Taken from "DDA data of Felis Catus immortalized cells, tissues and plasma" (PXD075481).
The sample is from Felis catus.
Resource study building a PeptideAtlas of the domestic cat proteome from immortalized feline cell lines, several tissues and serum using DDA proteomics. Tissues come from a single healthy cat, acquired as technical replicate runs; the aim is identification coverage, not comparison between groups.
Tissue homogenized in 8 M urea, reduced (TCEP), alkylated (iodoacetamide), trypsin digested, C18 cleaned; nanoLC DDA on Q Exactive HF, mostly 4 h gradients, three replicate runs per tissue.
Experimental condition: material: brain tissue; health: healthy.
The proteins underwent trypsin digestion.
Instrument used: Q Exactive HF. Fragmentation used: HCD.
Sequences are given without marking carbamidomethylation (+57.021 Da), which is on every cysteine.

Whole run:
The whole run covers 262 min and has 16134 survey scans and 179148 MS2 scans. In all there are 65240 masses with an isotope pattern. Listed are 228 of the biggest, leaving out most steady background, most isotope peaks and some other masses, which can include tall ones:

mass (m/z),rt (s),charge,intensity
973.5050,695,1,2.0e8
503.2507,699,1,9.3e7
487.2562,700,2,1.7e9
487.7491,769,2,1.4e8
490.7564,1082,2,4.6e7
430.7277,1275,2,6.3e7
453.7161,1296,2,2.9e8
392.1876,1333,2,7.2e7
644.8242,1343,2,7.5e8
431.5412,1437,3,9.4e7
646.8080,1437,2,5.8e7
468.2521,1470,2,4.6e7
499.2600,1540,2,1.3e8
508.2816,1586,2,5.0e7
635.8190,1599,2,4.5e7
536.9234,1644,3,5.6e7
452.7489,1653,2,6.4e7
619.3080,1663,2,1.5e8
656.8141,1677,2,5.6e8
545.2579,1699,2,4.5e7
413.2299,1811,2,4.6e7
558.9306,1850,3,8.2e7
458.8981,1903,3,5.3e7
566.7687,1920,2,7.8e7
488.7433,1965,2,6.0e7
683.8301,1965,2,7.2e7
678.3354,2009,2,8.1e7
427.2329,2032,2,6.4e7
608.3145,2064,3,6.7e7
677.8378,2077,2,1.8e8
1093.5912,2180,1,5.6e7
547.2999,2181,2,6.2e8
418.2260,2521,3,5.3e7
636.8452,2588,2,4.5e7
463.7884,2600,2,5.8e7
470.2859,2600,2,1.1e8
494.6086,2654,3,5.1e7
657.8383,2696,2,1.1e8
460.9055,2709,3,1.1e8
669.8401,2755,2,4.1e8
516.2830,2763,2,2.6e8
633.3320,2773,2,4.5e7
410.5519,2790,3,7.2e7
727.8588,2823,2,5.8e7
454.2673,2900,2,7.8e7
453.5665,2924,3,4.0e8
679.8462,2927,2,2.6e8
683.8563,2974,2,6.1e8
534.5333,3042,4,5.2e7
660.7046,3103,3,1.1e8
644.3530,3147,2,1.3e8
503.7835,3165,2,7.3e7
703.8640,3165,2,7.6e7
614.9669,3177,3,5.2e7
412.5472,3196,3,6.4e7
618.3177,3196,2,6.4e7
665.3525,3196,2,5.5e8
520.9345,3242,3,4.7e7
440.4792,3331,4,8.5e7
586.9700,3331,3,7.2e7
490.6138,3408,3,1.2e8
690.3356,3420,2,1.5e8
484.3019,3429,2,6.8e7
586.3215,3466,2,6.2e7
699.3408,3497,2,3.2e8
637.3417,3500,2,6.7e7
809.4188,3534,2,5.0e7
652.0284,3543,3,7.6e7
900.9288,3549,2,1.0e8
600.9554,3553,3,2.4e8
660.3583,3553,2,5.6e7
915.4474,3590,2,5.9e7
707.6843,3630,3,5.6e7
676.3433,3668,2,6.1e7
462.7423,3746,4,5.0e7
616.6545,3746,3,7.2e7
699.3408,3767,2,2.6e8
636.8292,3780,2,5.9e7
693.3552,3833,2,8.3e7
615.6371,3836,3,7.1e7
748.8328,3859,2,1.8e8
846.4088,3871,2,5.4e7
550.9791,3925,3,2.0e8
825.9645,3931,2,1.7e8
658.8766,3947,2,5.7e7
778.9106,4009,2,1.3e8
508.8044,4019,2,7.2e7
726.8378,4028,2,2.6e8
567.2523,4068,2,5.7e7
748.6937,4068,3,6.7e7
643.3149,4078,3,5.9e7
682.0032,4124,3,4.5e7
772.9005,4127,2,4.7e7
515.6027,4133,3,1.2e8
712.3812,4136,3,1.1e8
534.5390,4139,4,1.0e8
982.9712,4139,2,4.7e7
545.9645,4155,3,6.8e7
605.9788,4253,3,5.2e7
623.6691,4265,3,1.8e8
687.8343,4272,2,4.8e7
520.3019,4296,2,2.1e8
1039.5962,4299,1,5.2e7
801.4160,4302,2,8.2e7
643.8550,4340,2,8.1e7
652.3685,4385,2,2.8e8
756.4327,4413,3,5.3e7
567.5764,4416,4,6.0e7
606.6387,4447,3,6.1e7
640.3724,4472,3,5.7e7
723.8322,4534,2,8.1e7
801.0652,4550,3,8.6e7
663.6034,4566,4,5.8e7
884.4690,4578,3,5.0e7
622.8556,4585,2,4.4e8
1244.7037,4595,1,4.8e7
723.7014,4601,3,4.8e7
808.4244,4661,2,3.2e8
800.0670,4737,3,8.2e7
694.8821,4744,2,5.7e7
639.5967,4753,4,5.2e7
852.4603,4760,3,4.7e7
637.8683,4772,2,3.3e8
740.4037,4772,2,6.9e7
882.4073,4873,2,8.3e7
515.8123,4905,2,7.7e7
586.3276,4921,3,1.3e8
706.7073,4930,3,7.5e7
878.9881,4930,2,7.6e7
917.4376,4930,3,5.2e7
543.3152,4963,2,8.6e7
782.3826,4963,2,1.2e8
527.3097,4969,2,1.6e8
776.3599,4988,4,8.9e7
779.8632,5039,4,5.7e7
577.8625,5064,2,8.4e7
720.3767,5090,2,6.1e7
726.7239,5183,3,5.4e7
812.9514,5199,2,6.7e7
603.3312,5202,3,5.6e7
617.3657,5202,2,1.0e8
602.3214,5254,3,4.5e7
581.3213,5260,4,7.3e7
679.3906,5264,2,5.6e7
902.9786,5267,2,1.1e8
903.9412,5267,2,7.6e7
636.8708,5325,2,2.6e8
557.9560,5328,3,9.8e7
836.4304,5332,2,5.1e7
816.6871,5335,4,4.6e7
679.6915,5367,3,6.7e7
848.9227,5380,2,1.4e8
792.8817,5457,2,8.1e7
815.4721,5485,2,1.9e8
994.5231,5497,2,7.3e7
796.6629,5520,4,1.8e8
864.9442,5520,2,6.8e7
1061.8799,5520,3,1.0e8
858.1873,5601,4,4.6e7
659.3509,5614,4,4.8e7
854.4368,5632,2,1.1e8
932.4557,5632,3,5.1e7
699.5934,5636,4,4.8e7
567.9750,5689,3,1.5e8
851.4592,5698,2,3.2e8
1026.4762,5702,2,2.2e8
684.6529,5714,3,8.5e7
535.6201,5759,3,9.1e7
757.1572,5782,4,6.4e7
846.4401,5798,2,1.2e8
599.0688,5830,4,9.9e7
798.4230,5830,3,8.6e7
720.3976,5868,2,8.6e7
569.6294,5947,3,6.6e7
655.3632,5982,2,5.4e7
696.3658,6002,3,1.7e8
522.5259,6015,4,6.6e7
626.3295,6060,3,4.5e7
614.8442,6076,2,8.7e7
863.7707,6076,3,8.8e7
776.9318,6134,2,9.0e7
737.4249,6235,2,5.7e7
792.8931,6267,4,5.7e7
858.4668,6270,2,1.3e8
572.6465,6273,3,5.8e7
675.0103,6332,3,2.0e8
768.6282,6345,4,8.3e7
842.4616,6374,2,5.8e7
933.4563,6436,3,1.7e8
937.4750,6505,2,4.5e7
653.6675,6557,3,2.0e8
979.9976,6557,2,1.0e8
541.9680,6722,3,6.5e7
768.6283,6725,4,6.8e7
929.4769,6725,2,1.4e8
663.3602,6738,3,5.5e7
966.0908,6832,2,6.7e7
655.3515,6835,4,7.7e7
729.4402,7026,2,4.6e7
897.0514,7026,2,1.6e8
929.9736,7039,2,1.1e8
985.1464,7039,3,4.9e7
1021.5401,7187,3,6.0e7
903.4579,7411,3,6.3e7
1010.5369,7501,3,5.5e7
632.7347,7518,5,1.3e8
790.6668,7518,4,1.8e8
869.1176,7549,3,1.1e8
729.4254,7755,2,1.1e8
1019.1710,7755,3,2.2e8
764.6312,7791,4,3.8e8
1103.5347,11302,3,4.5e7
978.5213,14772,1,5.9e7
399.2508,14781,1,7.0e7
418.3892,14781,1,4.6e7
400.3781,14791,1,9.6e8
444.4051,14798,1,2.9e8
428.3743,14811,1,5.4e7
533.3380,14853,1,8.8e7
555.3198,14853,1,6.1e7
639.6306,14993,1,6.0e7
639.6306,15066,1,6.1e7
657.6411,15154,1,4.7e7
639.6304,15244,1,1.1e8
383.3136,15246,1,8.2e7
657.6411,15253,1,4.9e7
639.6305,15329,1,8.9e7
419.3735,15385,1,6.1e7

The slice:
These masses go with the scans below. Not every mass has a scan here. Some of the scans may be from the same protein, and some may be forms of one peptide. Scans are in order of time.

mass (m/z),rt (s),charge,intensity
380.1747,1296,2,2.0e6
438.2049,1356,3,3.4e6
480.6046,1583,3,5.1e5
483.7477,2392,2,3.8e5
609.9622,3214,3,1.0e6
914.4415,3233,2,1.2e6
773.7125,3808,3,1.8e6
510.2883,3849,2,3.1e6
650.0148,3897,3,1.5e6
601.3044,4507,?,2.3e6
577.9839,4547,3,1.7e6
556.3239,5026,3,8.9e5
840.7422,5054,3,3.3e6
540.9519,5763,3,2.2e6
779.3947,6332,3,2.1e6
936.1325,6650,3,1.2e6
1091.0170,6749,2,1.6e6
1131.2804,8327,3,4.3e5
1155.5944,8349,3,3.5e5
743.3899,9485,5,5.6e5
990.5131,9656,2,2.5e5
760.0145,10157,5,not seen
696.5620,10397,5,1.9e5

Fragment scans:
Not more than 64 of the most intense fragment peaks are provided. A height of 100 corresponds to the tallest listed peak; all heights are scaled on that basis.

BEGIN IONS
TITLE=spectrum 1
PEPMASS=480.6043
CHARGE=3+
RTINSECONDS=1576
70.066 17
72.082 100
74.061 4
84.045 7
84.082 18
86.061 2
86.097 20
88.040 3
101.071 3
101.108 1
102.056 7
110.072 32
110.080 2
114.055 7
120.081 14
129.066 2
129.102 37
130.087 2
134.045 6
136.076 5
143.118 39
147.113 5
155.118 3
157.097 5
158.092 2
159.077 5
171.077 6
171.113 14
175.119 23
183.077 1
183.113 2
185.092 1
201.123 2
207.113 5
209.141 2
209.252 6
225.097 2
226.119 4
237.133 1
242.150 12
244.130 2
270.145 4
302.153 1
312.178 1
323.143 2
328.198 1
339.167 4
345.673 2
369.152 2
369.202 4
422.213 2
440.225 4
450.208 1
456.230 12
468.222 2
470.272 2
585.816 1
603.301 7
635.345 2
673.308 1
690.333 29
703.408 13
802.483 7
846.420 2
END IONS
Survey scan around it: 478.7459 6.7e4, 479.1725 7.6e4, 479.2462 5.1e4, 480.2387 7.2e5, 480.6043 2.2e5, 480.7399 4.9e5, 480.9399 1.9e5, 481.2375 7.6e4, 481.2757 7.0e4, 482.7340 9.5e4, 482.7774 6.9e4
Call: AVVGSSHVSTAVAVR (confidence 90%)
Protein: D-lactate dehydrogenase (cytochrome) (LDHD, A0ABI7W2B1)
Peak annotations: y1+ (175.119); y7+ (703.408); y8+ (802.483); y9++ (470.272); y12++ (585.816); y13++ (635.345); b2+ (171.113); b8++ (369.202); y1-NH3+ (158.092); y3-NH3+ (328.198); a2+ (143.118); int. VG-CO (129.102); int. VG (157.097); int. HV-CO (209.141); int. SH (225.097); int. VGS-H2O (226.119); int. HV (237.133); int. AVA (242.150); int. VGS (244.130); int. GSSH (369.152); immonium V (72.082); immonium T (74.061); immonium H (110.072)

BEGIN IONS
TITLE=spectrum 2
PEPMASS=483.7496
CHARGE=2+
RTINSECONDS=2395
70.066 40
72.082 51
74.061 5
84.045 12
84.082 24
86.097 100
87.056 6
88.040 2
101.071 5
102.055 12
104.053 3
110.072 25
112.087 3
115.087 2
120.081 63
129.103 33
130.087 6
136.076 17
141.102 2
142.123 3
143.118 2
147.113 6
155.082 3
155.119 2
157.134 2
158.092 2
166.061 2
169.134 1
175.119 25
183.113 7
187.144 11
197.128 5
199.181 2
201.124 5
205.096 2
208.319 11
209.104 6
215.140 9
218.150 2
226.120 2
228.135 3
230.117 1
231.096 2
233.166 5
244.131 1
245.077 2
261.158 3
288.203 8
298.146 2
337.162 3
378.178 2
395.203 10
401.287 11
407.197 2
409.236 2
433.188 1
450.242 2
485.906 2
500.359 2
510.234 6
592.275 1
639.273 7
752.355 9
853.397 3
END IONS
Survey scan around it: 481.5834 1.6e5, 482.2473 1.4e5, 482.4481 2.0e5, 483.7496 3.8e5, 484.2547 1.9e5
Call: LTLEDYGR (confidence 99%)
Protein: Hyaluronan and proteoglycan link protein 1 (HAPLN4, A0ABI7XVE4)
Peak annotations: y1+ (175.119); y3+ (395.203); y4+ (510.234); y5+ (639.273); y6+ (752.355); y7+ (853.397); b2+ (215.140); y1-NH3+ (158.092); y3-NH3+ (378.178); b2-H2O+ (197.128); a2+ (187.144); immonium T (74.061); immonium E-H2O (84.045); immonium L/I (86.097); immonium D (88.040); immonium E (102.055); immonium R-NH3 (112.087); immonium Y (136.076)

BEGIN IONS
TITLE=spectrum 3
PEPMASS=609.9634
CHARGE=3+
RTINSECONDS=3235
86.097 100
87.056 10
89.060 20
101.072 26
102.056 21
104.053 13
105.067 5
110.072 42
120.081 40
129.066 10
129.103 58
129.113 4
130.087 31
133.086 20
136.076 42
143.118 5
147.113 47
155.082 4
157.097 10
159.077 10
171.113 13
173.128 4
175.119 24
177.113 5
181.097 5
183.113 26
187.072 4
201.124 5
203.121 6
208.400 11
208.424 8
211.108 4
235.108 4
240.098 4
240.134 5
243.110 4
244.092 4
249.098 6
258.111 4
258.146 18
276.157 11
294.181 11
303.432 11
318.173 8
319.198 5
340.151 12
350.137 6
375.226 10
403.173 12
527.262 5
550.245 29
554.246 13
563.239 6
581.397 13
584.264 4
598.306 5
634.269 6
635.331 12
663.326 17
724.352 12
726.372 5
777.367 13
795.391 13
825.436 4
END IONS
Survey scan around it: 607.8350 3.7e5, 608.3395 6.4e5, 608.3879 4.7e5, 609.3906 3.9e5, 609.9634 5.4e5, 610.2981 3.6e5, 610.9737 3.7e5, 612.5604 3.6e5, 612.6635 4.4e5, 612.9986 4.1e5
Call: MRDFINQQADAYVEK (confidence 99%)
Protein: Secretogranin-3 (SCG3, A0ABI7ZQZ8)
Peak annotations: y1+ (147.113); y2+ (276.157); y3+ (375.226); y6+ (724.352); y7+ (795.391); b3+ (403.173); b4+ (550.245); b5+ (663.326); b6+ (777.367); y1-H2O+ (129.103); y1-NH3+ (130.087); y2-H2O+ (258.146); a5+ (635.331); int. AD-CO (159.077); int. AD (187.072); int. AY (235.108); int. NQ (243.110); int. ADA (258.111); int. DAY (350.137); immonium L/I (86.097); immonium N (87.056); immonium Q (101.072); immonium E (102.056); immonium M (104.053); immonium F (120.081); immonium R (129.113); immonium Y (136.076)

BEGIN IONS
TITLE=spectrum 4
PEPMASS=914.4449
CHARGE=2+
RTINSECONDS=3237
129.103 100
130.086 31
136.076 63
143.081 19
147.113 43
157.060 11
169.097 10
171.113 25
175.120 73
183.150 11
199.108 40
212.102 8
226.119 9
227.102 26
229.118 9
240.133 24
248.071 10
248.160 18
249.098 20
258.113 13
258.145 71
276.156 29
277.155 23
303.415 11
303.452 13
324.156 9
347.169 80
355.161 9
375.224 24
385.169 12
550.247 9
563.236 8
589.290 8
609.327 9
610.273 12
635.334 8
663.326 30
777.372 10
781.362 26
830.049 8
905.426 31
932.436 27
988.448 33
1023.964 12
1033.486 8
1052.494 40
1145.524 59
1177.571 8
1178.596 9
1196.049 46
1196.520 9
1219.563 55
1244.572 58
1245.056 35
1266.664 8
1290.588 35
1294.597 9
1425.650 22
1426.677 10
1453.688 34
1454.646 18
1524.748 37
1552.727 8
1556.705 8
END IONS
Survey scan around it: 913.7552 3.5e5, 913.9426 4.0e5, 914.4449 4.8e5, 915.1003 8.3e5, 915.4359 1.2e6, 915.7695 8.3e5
Same neutral mass as scan 3, in a different charge state and at about the same time. Recurring here: scan 3's b4+, b5+, b6+, y1+, y2+ and y3+.
Call: MRDFINQQADAYVEK (confidence 99%)
Protein: Secretogranin-3 (SCG3, A0ABI7ZQZ8)
Peak annotations: y1+ (147.113); y2+ (276.156); y3+ (375.224); y5+ (609.327); b4+ (550.247); b5+ (663.326); b6+ (777.372); b7+ (905.426); b8+ (1033.486); b10+ (1219.563); b10++ (610.273); b11+ (1290.588); b13+ (1552.727); y1-H2O+ (129.103); y1-NH3+ (130.086); y2-H2O+ (258.145); b3-H2O+ (385.169); a5+ (635.334); immonium Y (136.076)

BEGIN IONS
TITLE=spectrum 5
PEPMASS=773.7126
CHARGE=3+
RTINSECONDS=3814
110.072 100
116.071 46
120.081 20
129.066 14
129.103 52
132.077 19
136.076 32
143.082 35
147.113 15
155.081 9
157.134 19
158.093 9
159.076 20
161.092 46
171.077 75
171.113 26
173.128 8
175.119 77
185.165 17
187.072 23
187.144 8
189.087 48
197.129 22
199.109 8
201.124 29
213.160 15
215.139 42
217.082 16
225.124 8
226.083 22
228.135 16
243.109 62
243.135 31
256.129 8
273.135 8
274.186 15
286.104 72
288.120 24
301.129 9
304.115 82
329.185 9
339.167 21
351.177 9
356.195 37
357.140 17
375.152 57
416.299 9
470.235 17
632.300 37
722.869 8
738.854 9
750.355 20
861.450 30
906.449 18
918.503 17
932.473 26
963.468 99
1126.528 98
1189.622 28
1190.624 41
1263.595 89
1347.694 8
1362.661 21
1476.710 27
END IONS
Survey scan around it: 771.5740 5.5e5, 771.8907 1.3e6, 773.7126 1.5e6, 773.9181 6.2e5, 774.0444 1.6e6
Call: STDAINQINVHYGGVTNLCSR (confidence 99%)
Protein: a variant or close relative of Calcium-transporting ATPase (ATP2B1, A0ABI7X7K9)
Peak annotations: y1+ (175.119); y6+ (750.355); y8+ (906.449); y9+ (963.468); y10+ (1126.528); y11+ (1263.595); y11++ (632.300); y12+ (1362.661); y13+ (1476.710); y13++ (738.854); b2+ (189.087); b3+ (304.115); b4+ (375.152); y1-NH3+ (158.093); b2-H2O+ (171.077); b3-H2O+ (286.104); b4-H2O+ (357.140); a2+ (161.092); int. DA-CO (159.076); int. VT-CO (173.128); int. DA (187.072); int. VT (201.124); int. TD (217.082); int. IN (228.135); int. NQ (243.109); int. HY-CO (273.135); int. TDA (288.120); int. HY (301.129); int. TNL (329.185); int. NVH (351.177); int. INQ (356.195); int. NQIN (470.235); immonium H (110.072); immonium Y (136.076)
Probable co-eluting peptide: TPGTGSLAAAVETASGR, 2+, precursor 773.39. Ions: b2+ (199.109); b3+ (256.129); y9+ (861.450); y13+ (1189.622); y15+ (1347.694)

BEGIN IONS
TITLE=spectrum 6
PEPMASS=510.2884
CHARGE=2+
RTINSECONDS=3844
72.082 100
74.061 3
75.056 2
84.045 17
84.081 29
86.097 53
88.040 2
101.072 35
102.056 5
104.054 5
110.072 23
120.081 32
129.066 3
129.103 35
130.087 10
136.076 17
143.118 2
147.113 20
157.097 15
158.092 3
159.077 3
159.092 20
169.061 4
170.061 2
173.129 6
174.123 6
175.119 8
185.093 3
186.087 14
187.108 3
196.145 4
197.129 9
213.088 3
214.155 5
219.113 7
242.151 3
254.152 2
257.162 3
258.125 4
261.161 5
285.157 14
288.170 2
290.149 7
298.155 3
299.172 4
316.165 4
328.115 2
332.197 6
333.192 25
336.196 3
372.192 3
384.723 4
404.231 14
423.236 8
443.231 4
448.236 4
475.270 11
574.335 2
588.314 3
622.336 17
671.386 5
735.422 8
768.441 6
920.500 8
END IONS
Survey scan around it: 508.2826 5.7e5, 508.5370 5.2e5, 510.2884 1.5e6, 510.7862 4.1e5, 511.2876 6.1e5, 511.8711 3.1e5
Call: VGQIFAAWK (confidence 70%); alternatively VGQLFAAWK (confidence 30%)
Mass alone cannot separate the I and L versions.
Protein: Hyaluronan and proteoglycan link protein 1 (HAPLN4, A0ABI7XVE4)
Peak annotations, assuming the first: y1+ (147.113); y2+ (333.192); y3+ (404.231); y4+ (475.270); y5+ (622.336); y6+ (735.422); y8+ (920.500); b2+ (157.097); b3+ (285.157); y1-NH3+ (130.087); y2-NH3+ (316.165); a2+ (129.103); a3+ (257.162); int. GQ-CO (158.092); int. GQ (186.087); int. QI-CO (214.155); int. FA (219.113); int. QI (242.151); int. AW (258.125); int. IF (261.161); int. FAA (290.149); int. GQI (299.172); int. IFA (332.197); immonium V (72.082); immonium Q-NH3 (84.045); immonium K-NH3 (84.081); immonium L/I (86.097); immonium Q (101.072); immonium F (120.081); immonium W (159.092)

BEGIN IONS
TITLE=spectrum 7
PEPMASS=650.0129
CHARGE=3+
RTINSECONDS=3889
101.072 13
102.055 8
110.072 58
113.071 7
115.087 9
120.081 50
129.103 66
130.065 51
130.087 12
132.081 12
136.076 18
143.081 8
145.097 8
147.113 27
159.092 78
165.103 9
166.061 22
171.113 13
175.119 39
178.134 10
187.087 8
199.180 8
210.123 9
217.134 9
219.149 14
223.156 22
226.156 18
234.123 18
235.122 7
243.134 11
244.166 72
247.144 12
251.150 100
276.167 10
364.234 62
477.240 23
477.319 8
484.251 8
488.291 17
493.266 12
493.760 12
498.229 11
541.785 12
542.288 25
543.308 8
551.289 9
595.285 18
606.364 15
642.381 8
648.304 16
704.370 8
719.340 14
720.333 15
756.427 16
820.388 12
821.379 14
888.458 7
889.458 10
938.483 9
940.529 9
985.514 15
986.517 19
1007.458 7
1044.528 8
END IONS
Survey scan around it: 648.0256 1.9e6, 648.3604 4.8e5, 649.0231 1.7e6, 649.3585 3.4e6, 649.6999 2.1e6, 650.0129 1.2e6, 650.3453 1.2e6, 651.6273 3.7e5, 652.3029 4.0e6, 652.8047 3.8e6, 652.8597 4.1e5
Call: AAAAAAGAGGPVSLTYRCKR (confidence 60%)
Protein: SKI/SNO/DAC domain-containing protein (SKIDA1, A0ABI7YD92), if the peptide is right
Peak annotations: y1+ (175.119); y8++ (542.288); b2+ (143.081); b7+ (484.251); a2+ (115.087); immonium Y (136.076)

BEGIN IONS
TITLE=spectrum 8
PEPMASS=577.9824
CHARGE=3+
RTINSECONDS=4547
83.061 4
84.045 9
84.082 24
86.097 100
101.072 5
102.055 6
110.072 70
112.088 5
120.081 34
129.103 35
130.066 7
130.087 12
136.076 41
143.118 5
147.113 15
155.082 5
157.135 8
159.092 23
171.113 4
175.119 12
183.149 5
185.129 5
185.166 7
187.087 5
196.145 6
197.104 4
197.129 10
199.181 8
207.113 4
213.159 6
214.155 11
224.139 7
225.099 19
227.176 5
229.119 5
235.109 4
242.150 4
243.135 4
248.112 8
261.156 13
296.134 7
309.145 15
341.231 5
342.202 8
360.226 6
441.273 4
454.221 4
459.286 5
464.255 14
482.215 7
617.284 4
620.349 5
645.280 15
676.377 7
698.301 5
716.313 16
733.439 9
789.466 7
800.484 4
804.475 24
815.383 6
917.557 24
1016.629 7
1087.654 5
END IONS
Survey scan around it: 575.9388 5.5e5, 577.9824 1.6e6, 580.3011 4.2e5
Call: HSAWYAVLALRPGYK (confidence 99%)
Protein: D-lactate dehydrogenase (cytochrome) (LDHD, A0ABI7W2B1)
Peak annotations: y1+ (147.113); y4+ (464.255); y5+ (620.349); y6+ (733.439); y7+ (804.475); y8+ (917.557); y8++ (459.286); y9+ (1016.629); y10+ (1087.654); b2+ (225.099); b3+ (296.134); b4+ (482.215); b5+ (645.280); b6+ (716.313); b7+ (815.383); y1-H2O+ (129.103); y1-NH3+ (130.087); b6-H2O+ (698.301); a2+ (197.104); a4+ (454.221); a5+ (617.284); int. AV-CO (143.118); int. PG (155.082); int. LA-CO (157.135); int. AV (171.113); int. LA (185.129); int. VL-CO (185.166); int. YA-CO (207.113); int. VL (213.159); int. YA (235.109); int. ALR (341.231); immonium K-NH3 (84.082); immonium L/I (86.097); immonium H (110.072); immonium R-NH3 (112.088); immonium Y (136.076); immonium W (159.092)

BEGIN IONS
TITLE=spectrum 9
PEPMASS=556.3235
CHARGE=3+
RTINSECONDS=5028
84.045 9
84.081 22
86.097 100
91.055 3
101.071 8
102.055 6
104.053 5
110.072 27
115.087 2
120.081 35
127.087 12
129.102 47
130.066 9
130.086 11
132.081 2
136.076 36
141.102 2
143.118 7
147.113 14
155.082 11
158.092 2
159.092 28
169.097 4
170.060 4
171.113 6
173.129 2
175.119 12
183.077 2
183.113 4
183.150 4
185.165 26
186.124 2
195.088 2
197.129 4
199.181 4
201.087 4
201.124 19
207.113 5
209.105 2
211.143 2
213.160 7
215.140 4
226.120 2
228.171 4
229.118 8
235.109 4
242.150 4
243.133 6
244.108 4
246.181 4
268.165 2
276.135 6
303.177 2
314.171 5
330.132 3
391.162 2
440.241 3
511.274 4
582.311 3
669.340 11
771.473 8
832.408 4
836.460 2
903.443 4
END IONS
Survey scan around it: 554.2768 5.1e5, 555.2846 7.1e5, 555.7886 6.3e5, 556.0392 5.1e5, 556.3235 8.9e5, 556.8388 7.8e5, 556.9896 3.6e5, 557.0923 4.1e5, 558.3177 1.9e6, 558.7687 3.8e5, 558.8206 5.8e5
Call: VIVKLDYSDFQIVK (confidence 90%)
Protein: Acylphosphatase (A0ABI7YCE7)
Peak annotations: y1+ (147.113); y2+ (246.181); y7+ (836.460); b2+ (213.160); y1-H2O+ (129.102); y1-NH3+ (130.086); y2-H2O+ (228.171); b10-NH3++ (582.311); a2+ (185.165); int. DFQ (391.162); immonium Q-NH3 (84.045); immonium K-NH3 (84.081); immonium L/I (86.097); immonium Q (101.071); immonium F (120.081); immonium Y (136.076)

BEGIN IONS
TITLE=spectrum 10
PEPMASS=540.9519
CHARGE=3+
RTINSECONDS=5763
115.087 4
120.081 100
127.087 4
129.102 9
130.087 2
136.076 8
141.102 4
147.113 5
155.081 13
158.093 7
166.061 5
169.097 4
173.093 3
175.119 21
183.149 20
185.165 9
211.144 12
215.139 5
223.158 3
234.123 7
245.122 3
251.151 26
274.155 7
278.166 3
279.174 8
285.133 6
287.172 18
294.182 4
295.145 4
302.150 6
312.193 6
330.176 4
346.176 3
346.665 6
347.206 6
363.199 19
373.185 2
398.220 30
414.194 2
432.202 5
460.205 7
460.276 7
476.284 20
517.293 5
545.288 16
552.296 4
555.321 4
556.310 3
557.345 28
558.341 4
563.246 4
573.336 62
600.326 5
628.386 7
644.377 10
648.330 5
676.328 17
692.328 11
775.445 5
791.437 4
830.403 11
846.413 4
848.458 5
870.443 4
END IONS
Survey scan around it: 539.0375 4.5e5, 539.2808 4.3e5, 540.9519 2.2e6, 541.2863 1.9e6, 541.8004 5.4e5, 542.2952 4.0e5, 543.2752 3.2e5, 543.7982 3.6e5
Call: unidentified

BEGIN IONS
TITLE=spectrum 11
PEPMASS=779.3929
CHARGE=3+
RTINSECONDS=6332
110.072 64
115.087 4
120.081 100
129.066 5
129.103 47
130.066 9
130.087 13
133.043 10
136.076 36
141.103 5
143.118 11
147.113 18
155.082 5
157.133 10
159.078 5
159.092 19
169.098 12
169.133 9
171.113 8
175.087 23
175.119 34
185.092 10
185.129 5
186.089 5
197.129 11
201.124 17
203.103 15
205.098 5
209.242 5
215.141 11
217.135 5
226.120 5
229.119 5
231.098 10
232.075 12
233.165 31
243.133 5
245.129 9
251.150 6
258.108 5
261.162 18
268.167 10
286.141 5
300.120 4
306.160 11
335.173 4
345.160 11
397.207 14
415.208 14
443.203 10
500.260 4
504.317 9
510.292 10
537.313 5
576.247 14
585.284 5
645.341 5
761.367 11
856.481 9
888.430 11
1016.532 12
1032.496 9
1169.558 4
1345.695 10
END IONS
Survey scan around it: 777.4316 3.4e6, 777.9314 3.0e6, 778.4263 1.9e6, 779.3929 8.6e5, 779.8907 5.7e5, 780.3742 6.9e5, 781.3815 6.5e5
Call: TECALLGFVTDLKQDYHAVR (confidence 90%)
Protein: a variant or close relative of Calcium-transporting ATPase (ATP2B1, A0ABI7X7K9)
Peak annotations: y1+ (175.119); y5+ (645.341); y7+ (888.430); y8+ (1016.532); y11+ (1345.695); b2+ (231.098); y8-NH3++ (500.260); a2+ (203.103); int. CAL (345.160); immonium H (110.072); immonium F (120.081); immonium C(cam) (133.043); immonium Y (136.076)

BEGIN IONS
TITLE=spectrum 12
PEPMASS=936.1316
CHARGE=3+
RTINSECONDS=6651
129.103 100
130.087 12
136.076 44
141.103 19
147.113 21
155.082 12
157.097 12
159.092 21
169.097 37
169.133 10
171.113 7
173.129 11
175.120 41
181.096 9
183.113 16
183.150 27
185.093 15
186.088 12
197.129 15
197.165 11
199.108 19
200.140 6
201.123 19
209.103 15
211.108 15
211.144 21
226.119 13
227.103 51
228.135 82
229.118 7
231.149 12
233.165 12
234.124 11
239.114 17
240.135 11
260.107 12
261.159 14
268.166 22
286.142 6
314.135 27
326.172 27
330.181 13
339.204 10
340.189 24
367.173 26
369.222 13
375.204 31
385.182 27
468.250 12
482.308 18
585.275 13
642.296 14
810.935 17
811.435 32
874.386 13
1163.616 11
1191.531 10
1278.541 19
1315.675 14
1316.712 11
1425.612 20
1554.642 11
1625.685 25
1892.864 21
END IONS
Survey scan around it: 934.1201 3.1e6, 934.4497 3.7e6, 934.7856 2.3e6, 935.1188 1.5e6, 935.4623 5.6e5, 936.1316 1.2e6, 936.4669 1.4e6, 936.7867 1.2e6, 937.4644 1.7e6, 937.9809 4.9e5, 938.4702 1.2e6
Call: LNFLSPELPAVAEFSTSETMGHSADR (confidence 90%)
Protein: Trifunctional enzyme subunit beta, mitochondrial (HADHB, A0ABI7XL76)
Peak annotations: y1+ (175.120); y3++ (181.096); y5+ (585.275); y6+ (642.296); y8+ (874.386); y12+ (1278.541); y13+ (1425.612); y14+ (1554.642); y15+ (1625.685); y18+ (1892.864); b2+ (228.135); b3+ (375.204); b2-NH3+ (211.108); a2+ (200.140); int. PAV (268.166); int. SPE (314.135); int. PAVA (339.204); int. PEL (340.189); int. PAVAE (468.250)

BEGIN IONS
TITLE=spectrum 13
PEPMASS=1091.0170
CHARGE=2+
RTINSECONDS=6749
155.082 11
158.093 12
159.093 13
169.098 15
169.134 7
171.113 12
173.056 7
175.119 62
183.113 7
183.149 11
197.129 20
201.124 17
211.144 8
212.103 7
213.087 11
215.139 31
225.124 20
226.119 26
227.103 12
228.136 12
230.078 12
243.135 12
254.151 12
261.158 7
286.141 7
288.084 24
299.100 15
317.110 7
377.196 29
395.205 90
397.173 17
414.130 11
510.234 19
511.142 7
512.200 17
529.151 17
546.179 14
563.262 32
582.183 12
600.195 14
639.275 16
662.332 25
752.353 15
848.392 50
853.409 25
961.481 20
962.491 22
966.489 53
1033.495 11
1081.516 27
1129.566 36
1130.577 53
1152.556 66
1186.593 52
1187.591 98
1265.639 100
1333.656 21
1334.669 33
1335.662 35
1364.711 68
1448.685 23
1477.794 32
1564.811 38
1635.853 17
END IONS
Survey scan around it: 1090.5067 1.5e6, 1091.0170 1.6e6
Relative to scan 2, the neutral mass is about 1214.53 Da heavier. The peaks in common include scan 2's y1+, y3+, y4+, y5+, y6+ and y7+.
Call: GGSDNDASLVIADLTLEDYGR (confidence 99%)
Protein: Hyaluronan and proteoglycan link protein 1 (HAPLN4, A0ABI7XVE4)
Peak annotations: y1+ (175.119); y3+ (395.205); y4+ (510.234); y5+ (639.275); y6+ (752.353); y7+ (853.409); y8+ (966.489); y9+ (1081.516); y10+ (1152.556); y11+ (1265.639); y12+ (1364.711); y13+ (1477.794); y14+ (1564.811); y15+ (1635.853); b4+ (317.110); b6+ (546.179); y1-NH3+ (158.093); y3-H2O+ (377.196); b4-H2O+ (299.100); b5-NH3+ (414.130); b6-NH3+ (529.151); b7-NH3+ (600.195); int. SL-H2O (183.113); int. LT-H2O (197.129); int. SL (201.124); int. LT (215.139); int. LE-H2O (225.124); int. DN (230.078); int. LE (243.135)

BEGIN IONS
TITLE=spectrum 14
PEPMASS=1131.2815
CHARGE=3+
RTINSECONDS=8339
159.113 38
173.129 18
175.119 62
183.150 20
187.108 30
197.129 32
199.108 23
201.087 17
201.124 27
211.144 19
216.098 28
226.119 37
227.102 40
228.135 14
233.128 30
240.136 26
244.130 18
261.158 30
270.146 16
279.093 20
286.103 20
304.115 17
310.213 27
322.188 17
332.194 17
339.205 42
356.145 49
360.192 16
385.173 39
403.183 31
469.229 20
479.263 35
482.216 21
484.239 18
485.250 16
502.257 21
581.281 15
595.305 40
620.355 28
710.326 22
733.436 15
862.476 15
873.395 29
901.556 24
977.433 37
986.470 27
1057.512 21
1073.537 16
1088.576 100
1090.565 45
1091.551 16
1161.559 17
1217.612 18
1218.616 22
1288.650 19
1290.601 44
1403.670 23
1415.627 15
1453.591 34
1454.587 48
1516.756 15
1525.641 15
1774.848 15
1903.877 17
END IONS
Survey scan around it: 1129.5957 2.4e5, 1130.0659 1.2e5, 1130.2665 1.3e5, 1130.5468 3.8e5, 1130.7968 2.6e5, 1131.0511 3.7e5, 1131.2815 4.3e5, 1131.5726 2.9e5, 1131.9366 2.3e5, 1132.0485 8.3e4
Call: RFEETGQELAELLEEEKLSCVPVLIFANK (confidence 90%)
Protein: ARF like GTPase 3 (ARL3, A0ABI7XCL9)
Peak annotations: y2+ (261.158); y3+ (332.194); y4+ (479.263); y4++ (240.136); y8+ (901.556); b8+ (977.433); b10+ (1161.559); b10++ (581.281); b11+ (1290.601); b12+ (1403.670); b13+ (1516.756); b15+ (1774.848); b16+ (1903.877); y2-NH3+ (244.130)

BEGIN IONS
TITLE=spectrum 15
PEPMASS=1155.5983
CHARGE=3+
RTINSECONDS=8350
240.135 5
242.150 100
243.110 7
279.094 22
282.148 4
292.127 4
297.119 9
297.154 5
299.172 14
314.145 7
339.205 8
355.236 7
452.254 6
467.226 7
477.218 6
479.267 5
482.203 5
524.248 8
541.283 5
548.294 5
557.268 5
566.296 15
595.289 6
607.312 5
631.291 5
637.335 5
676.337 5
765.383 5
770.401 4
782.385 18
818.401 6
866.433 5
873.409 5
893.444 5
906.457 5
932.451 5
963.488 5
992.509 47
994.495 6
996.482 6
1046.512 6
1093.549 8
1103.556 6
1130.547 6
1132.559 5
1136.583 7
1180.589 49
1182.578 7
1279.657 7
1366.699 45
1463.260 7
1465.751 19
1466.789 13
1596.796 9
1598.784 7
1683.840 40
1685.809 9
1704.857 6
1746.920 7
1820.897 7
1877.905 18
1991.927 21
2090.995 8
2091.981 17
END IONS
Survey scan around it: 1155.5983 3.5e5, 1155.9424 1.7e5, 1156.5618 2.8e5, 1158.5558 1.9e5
Call: LQLNANQAFFLLVNGHSMVSVSTPISEVYER as its M+1 isotope (confidence 70%); alternatively LQLNANQAFFLLVN(+0.98)GHSMVSVSTPISEVYER (confidence 10%); alternatively LQLNAN(+0.98)QAFFLLVNGHSMVSVSTPISEVYER (confidence 10%)
The extra dalton could be deamidation or an isotope peak.
Protein: Microtubule associated protein 1 light chain 3 beta (NPVF, A0ABI7WIN3)
Peak annotations, assuming the first: y3+ (467.226); y4+ (566.296); y8+ (992.509); y9+ (1093.549); y10+ (1180.589); y11+ (1279.657); y12+ (1366.699); y13+ (1465.751); y14+ (1596.796); y15+ (1683.840); y16+ (1820.897); y17+ (1877.905); y18+ (1991.927); y18++ (996.482); y19+ (2090.995); b2+ (242.150); b3+ (355.236); b4-NH3+ (452.254); b6-NH3+ (637.335); b7-NH3+ (765.383); int. NQ (243.110); int. LNA (299.172); int. ANQ (314.145); int. AFFL (479.267)

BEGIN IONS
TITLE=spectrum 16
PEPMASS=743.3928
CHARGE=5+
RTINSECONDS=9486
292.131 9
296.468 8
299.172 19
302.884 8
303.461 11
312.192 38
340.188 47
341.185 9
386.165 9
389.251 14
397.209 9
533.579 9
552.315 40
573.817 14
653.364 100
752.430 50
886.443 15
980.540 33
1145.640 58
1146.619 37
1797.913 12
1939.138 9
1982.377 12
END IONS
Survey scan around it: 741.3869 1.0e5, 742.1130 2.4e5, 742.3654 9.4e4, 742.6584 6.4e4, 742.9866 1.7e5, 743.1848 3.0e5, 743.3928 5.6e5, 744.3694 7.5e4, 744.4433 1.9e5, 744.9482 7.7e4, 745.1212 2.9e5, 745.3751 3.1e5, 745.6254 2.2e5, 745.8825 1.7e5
Call: VAQYMADVLEDSKDKVQENLLANGVDLVTYITR as its M+2 isotope (confidence 40%); alternatively VAQYMADVLEDSKDKVQENLLAN(+0.98)GVDLVTYITR as its M+1 isotope (confidence 10%); alternatively VAQYMADVLEDSKDKVQEN(+0.98)LLANGVDLVTYITR as its M+1 isotope (confidence 5%)
The extra dalton could be deamidation or an isotope peak.
Protein: V-type proton ATPase subunit C (ATP6V1C1, A0ABI7Y5Y2), if the peptide is right
Peak annotations, assuming the first: y3+ (389.251); y4+ (552.315); y5+ (653.364); y6+ (752.430); y8+ (980.540); b3+ (299.172); y32-NH3++ (1797.913); int. QY (292.131); int. NGVD (386.165)

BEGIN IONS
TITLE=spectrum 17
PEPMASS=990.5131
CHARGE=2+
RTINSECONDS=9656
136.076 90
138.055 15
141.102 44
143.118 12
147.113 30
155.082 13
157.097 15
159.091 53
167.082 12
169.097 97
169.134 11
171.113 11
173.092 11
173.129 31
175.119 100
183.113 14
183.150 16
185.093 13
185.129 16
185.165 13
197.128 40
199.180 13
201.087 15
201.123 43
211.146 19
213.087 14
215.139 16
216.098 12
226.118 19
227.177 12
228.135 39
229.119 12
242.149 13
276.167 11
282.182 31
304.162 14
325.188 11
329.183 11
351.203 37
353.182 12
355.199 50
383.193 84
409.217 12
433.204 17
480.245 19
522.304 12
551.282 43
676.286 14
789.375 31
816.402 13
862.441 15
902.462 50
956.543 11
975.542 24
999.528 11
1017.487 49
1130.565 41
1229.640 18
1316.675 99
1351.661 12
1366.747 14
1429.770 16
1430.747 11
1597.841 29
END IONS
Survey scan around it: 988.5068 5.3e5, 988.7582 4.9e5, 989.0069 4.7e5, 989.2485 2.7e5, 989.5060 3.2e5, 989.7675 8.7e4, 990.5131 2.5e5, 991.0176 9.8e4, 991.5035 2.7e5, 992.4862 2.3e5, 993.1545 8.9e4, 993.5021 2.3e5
Call: (-17.03)-QTGLPAISVLDLLQDEER (confidence 99%)
Protein: Afadin, adherens junction formation factor (AFDN, A0ABI7ZTP8)
Peak annotations: y1+ (175.119); y2+ (304.162); y3+ (433.204); y5+ (676.286); y6+ (789.375); y7+ (902.462); y8+ (1017.487); y9+ (1130.565); y10+ (1229.640); y11+ (1316.675); y12+ (1429.770); y14+ (1597.841); b2+ (213.087); b4+ (383.193); b5+ (480.245); b6+ (551.282); a2+ (185.093); a4+ (355.199); int. LPA (282.182)

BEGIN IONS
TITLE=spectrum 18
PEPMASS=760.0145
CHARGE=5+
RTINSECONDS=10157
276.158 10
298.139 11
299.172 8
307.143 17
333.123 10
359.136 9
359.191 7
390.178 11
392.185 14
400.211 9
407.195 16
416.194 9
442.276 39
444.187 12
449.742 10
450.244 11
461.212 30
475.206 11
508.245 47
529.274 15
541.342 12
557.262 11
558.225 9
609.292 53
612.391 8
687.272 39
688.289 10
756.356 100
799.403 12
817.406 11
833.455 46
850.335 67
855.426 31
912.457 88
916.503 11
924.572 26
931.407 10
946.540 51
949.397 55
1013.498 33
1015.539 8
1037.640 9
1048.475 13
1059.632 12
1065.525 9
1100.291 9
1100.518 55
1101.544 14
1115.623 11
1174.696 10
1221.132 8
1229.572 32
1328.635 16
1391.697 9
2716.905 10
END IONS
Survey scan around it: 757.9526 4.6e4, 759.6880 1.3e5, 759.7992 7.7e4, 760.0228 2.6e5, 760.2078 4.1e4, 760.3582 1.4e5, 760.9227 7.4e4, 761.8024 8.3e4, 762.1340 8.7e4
Call: LHPAPEATVVATCAFPSVQAAVDSTVHILQAAVPVAR as its M+2 isotope (confidence 85%)
Protein: D-lactate dehydrogenase (cytochrome) (LDHD, A0ABI7W2B1)
Peak annotations: y4+ (442.276); y5+ (541.342); y6+ (612.391); y9+ (924.572); y10+ (1037.640); y11+ (1174.696); b8+ (817.406); b9+ (916.503); b10+ (1015.539); b8-H2O+ (799.403); b8-H2O++ (400.211); b9-H2O++ (449.742); b9-H2O++ isotope (450.244)

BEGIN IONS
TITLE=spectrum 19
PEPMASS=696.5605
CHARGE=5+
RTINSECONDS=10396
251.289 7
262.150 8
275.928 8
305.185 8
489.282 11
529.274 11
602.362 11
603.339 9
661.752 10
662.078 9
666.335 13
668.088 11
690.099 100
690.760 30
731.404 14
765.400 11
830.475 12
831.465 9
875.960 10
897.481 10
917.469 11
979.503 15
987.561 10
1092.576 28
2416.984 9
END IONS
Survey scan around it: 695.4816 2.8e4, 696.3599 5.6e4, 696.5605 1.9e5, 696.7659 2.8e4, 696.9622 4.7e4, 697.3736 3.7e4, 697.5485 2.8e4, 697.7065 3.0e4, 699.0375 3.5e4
Call: LAKM(+15.99)QFR(+0.98)SILIDESTQATEPECMVPVVLGAK (confidence 35%); alternatively LAKM(+15.99)Q(+0.98)FRSILIDESTQATEPECMVPVVLGAK (confidence 20%)
The peaks do not settle the modification site.
Protein: Upf1 domain-containing protein (UPF1, A0ABI8AFG5), if the peptide is right
Peak annotations, assuming the first: y14++ (765.400); b8+ (979.503); b9+ (1092.576); b10++ (603.339); b15++ (875.960)

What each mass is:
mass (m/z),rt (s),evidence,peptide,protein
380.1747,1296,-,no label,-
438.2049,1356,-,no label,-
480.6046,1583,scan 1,AVVGSSHVSTAVAVR,LDHD
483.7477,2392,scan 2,LTLEDYGR,HAPLN4
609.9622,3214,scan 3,MRDFINQQADAYVEK,SCG3
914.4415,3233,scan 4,MRDFINQQADAYVEK,SCG3
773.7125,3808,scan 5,STDAINQINVHYGGVTNLCSR,a variant or close relative of ATP2B1
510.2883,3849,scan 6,VGQIFAAWK (I or L uncertain),HAPLN4
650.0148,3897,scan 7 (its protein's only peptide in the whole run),AAAAAAGAGGPVSLTYRCKR (uncertain),"SKIDA1, if the peptide is right (rests on one peptide)"
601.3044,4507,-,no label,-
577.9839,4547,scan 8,HSAWYAVLALRPGYK,LDHD
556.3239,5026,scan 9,VIVKLDYSDFQIVK,Acylphosphatase (A0ABI7YCE7)
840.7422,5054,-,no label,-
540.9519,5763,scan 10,no label,-
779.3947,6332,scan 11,TECALLGFVTDLKQDYHAVR,a variant or close relative of ATP2B1
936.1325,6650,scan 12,LNFLSPELPAVAEFSTSETMGHSADR,HADHB
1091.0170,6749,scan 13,GGSDNDASLVIADLTLEDYGR,HAPLN4
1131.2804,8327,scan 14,RFEETGQELAELLEEEKLSCVPVLIFANK,ARL3
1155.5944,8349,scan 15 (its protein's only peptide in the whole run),LQLNANQAFFLLVNGHSMVSVSTPISEVYER as its M+1 isotope (uncertain),NPVF (rests on one peptide)
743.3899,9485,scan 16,VAQYMADVLEDSKDKVQENLLANGVDLVTYITR as its M+2 isotope (only a guess),"ATP6V1C1, if the peptide is right"
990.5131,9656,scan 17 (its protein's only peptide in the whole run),(-17.03)-QTGLPAISVLDLLQDEER,AFDN (rests on one peptide)
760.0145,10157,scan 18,LHPAPEATVVATCAFPSVQAAVDSTVHILQAAVPVAR as its M+2 isotope,LDHD
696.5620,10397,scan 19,LAKM(+15.99)QFR(+0.98)SILIDESTQATEPECMVPVVLGAK (only a guess),"UPF1, if the peptide is right"

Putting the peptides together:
- Scans 1, 8 and 18: 3 peptides of D-lactate dehydrogenase (cytochrome) (LDHD, A0ABI7W2B1). These scans cover residues 173-187, 375-411 and 484-498 of its 620 residues.
- Scans 2, 6 and 13: 3 peptides of Hyaluronan and proteoglycan link protein 1 (HAPLN4, A0ABI7XVE4). These scans cover residues 139-159 and 312-320 of its 377 residues.
- Scans 5 and 11: 2 peptides of Calcium-transporting ATPase (ATP2B1, A0ABI7X7K9) or of its close relatives.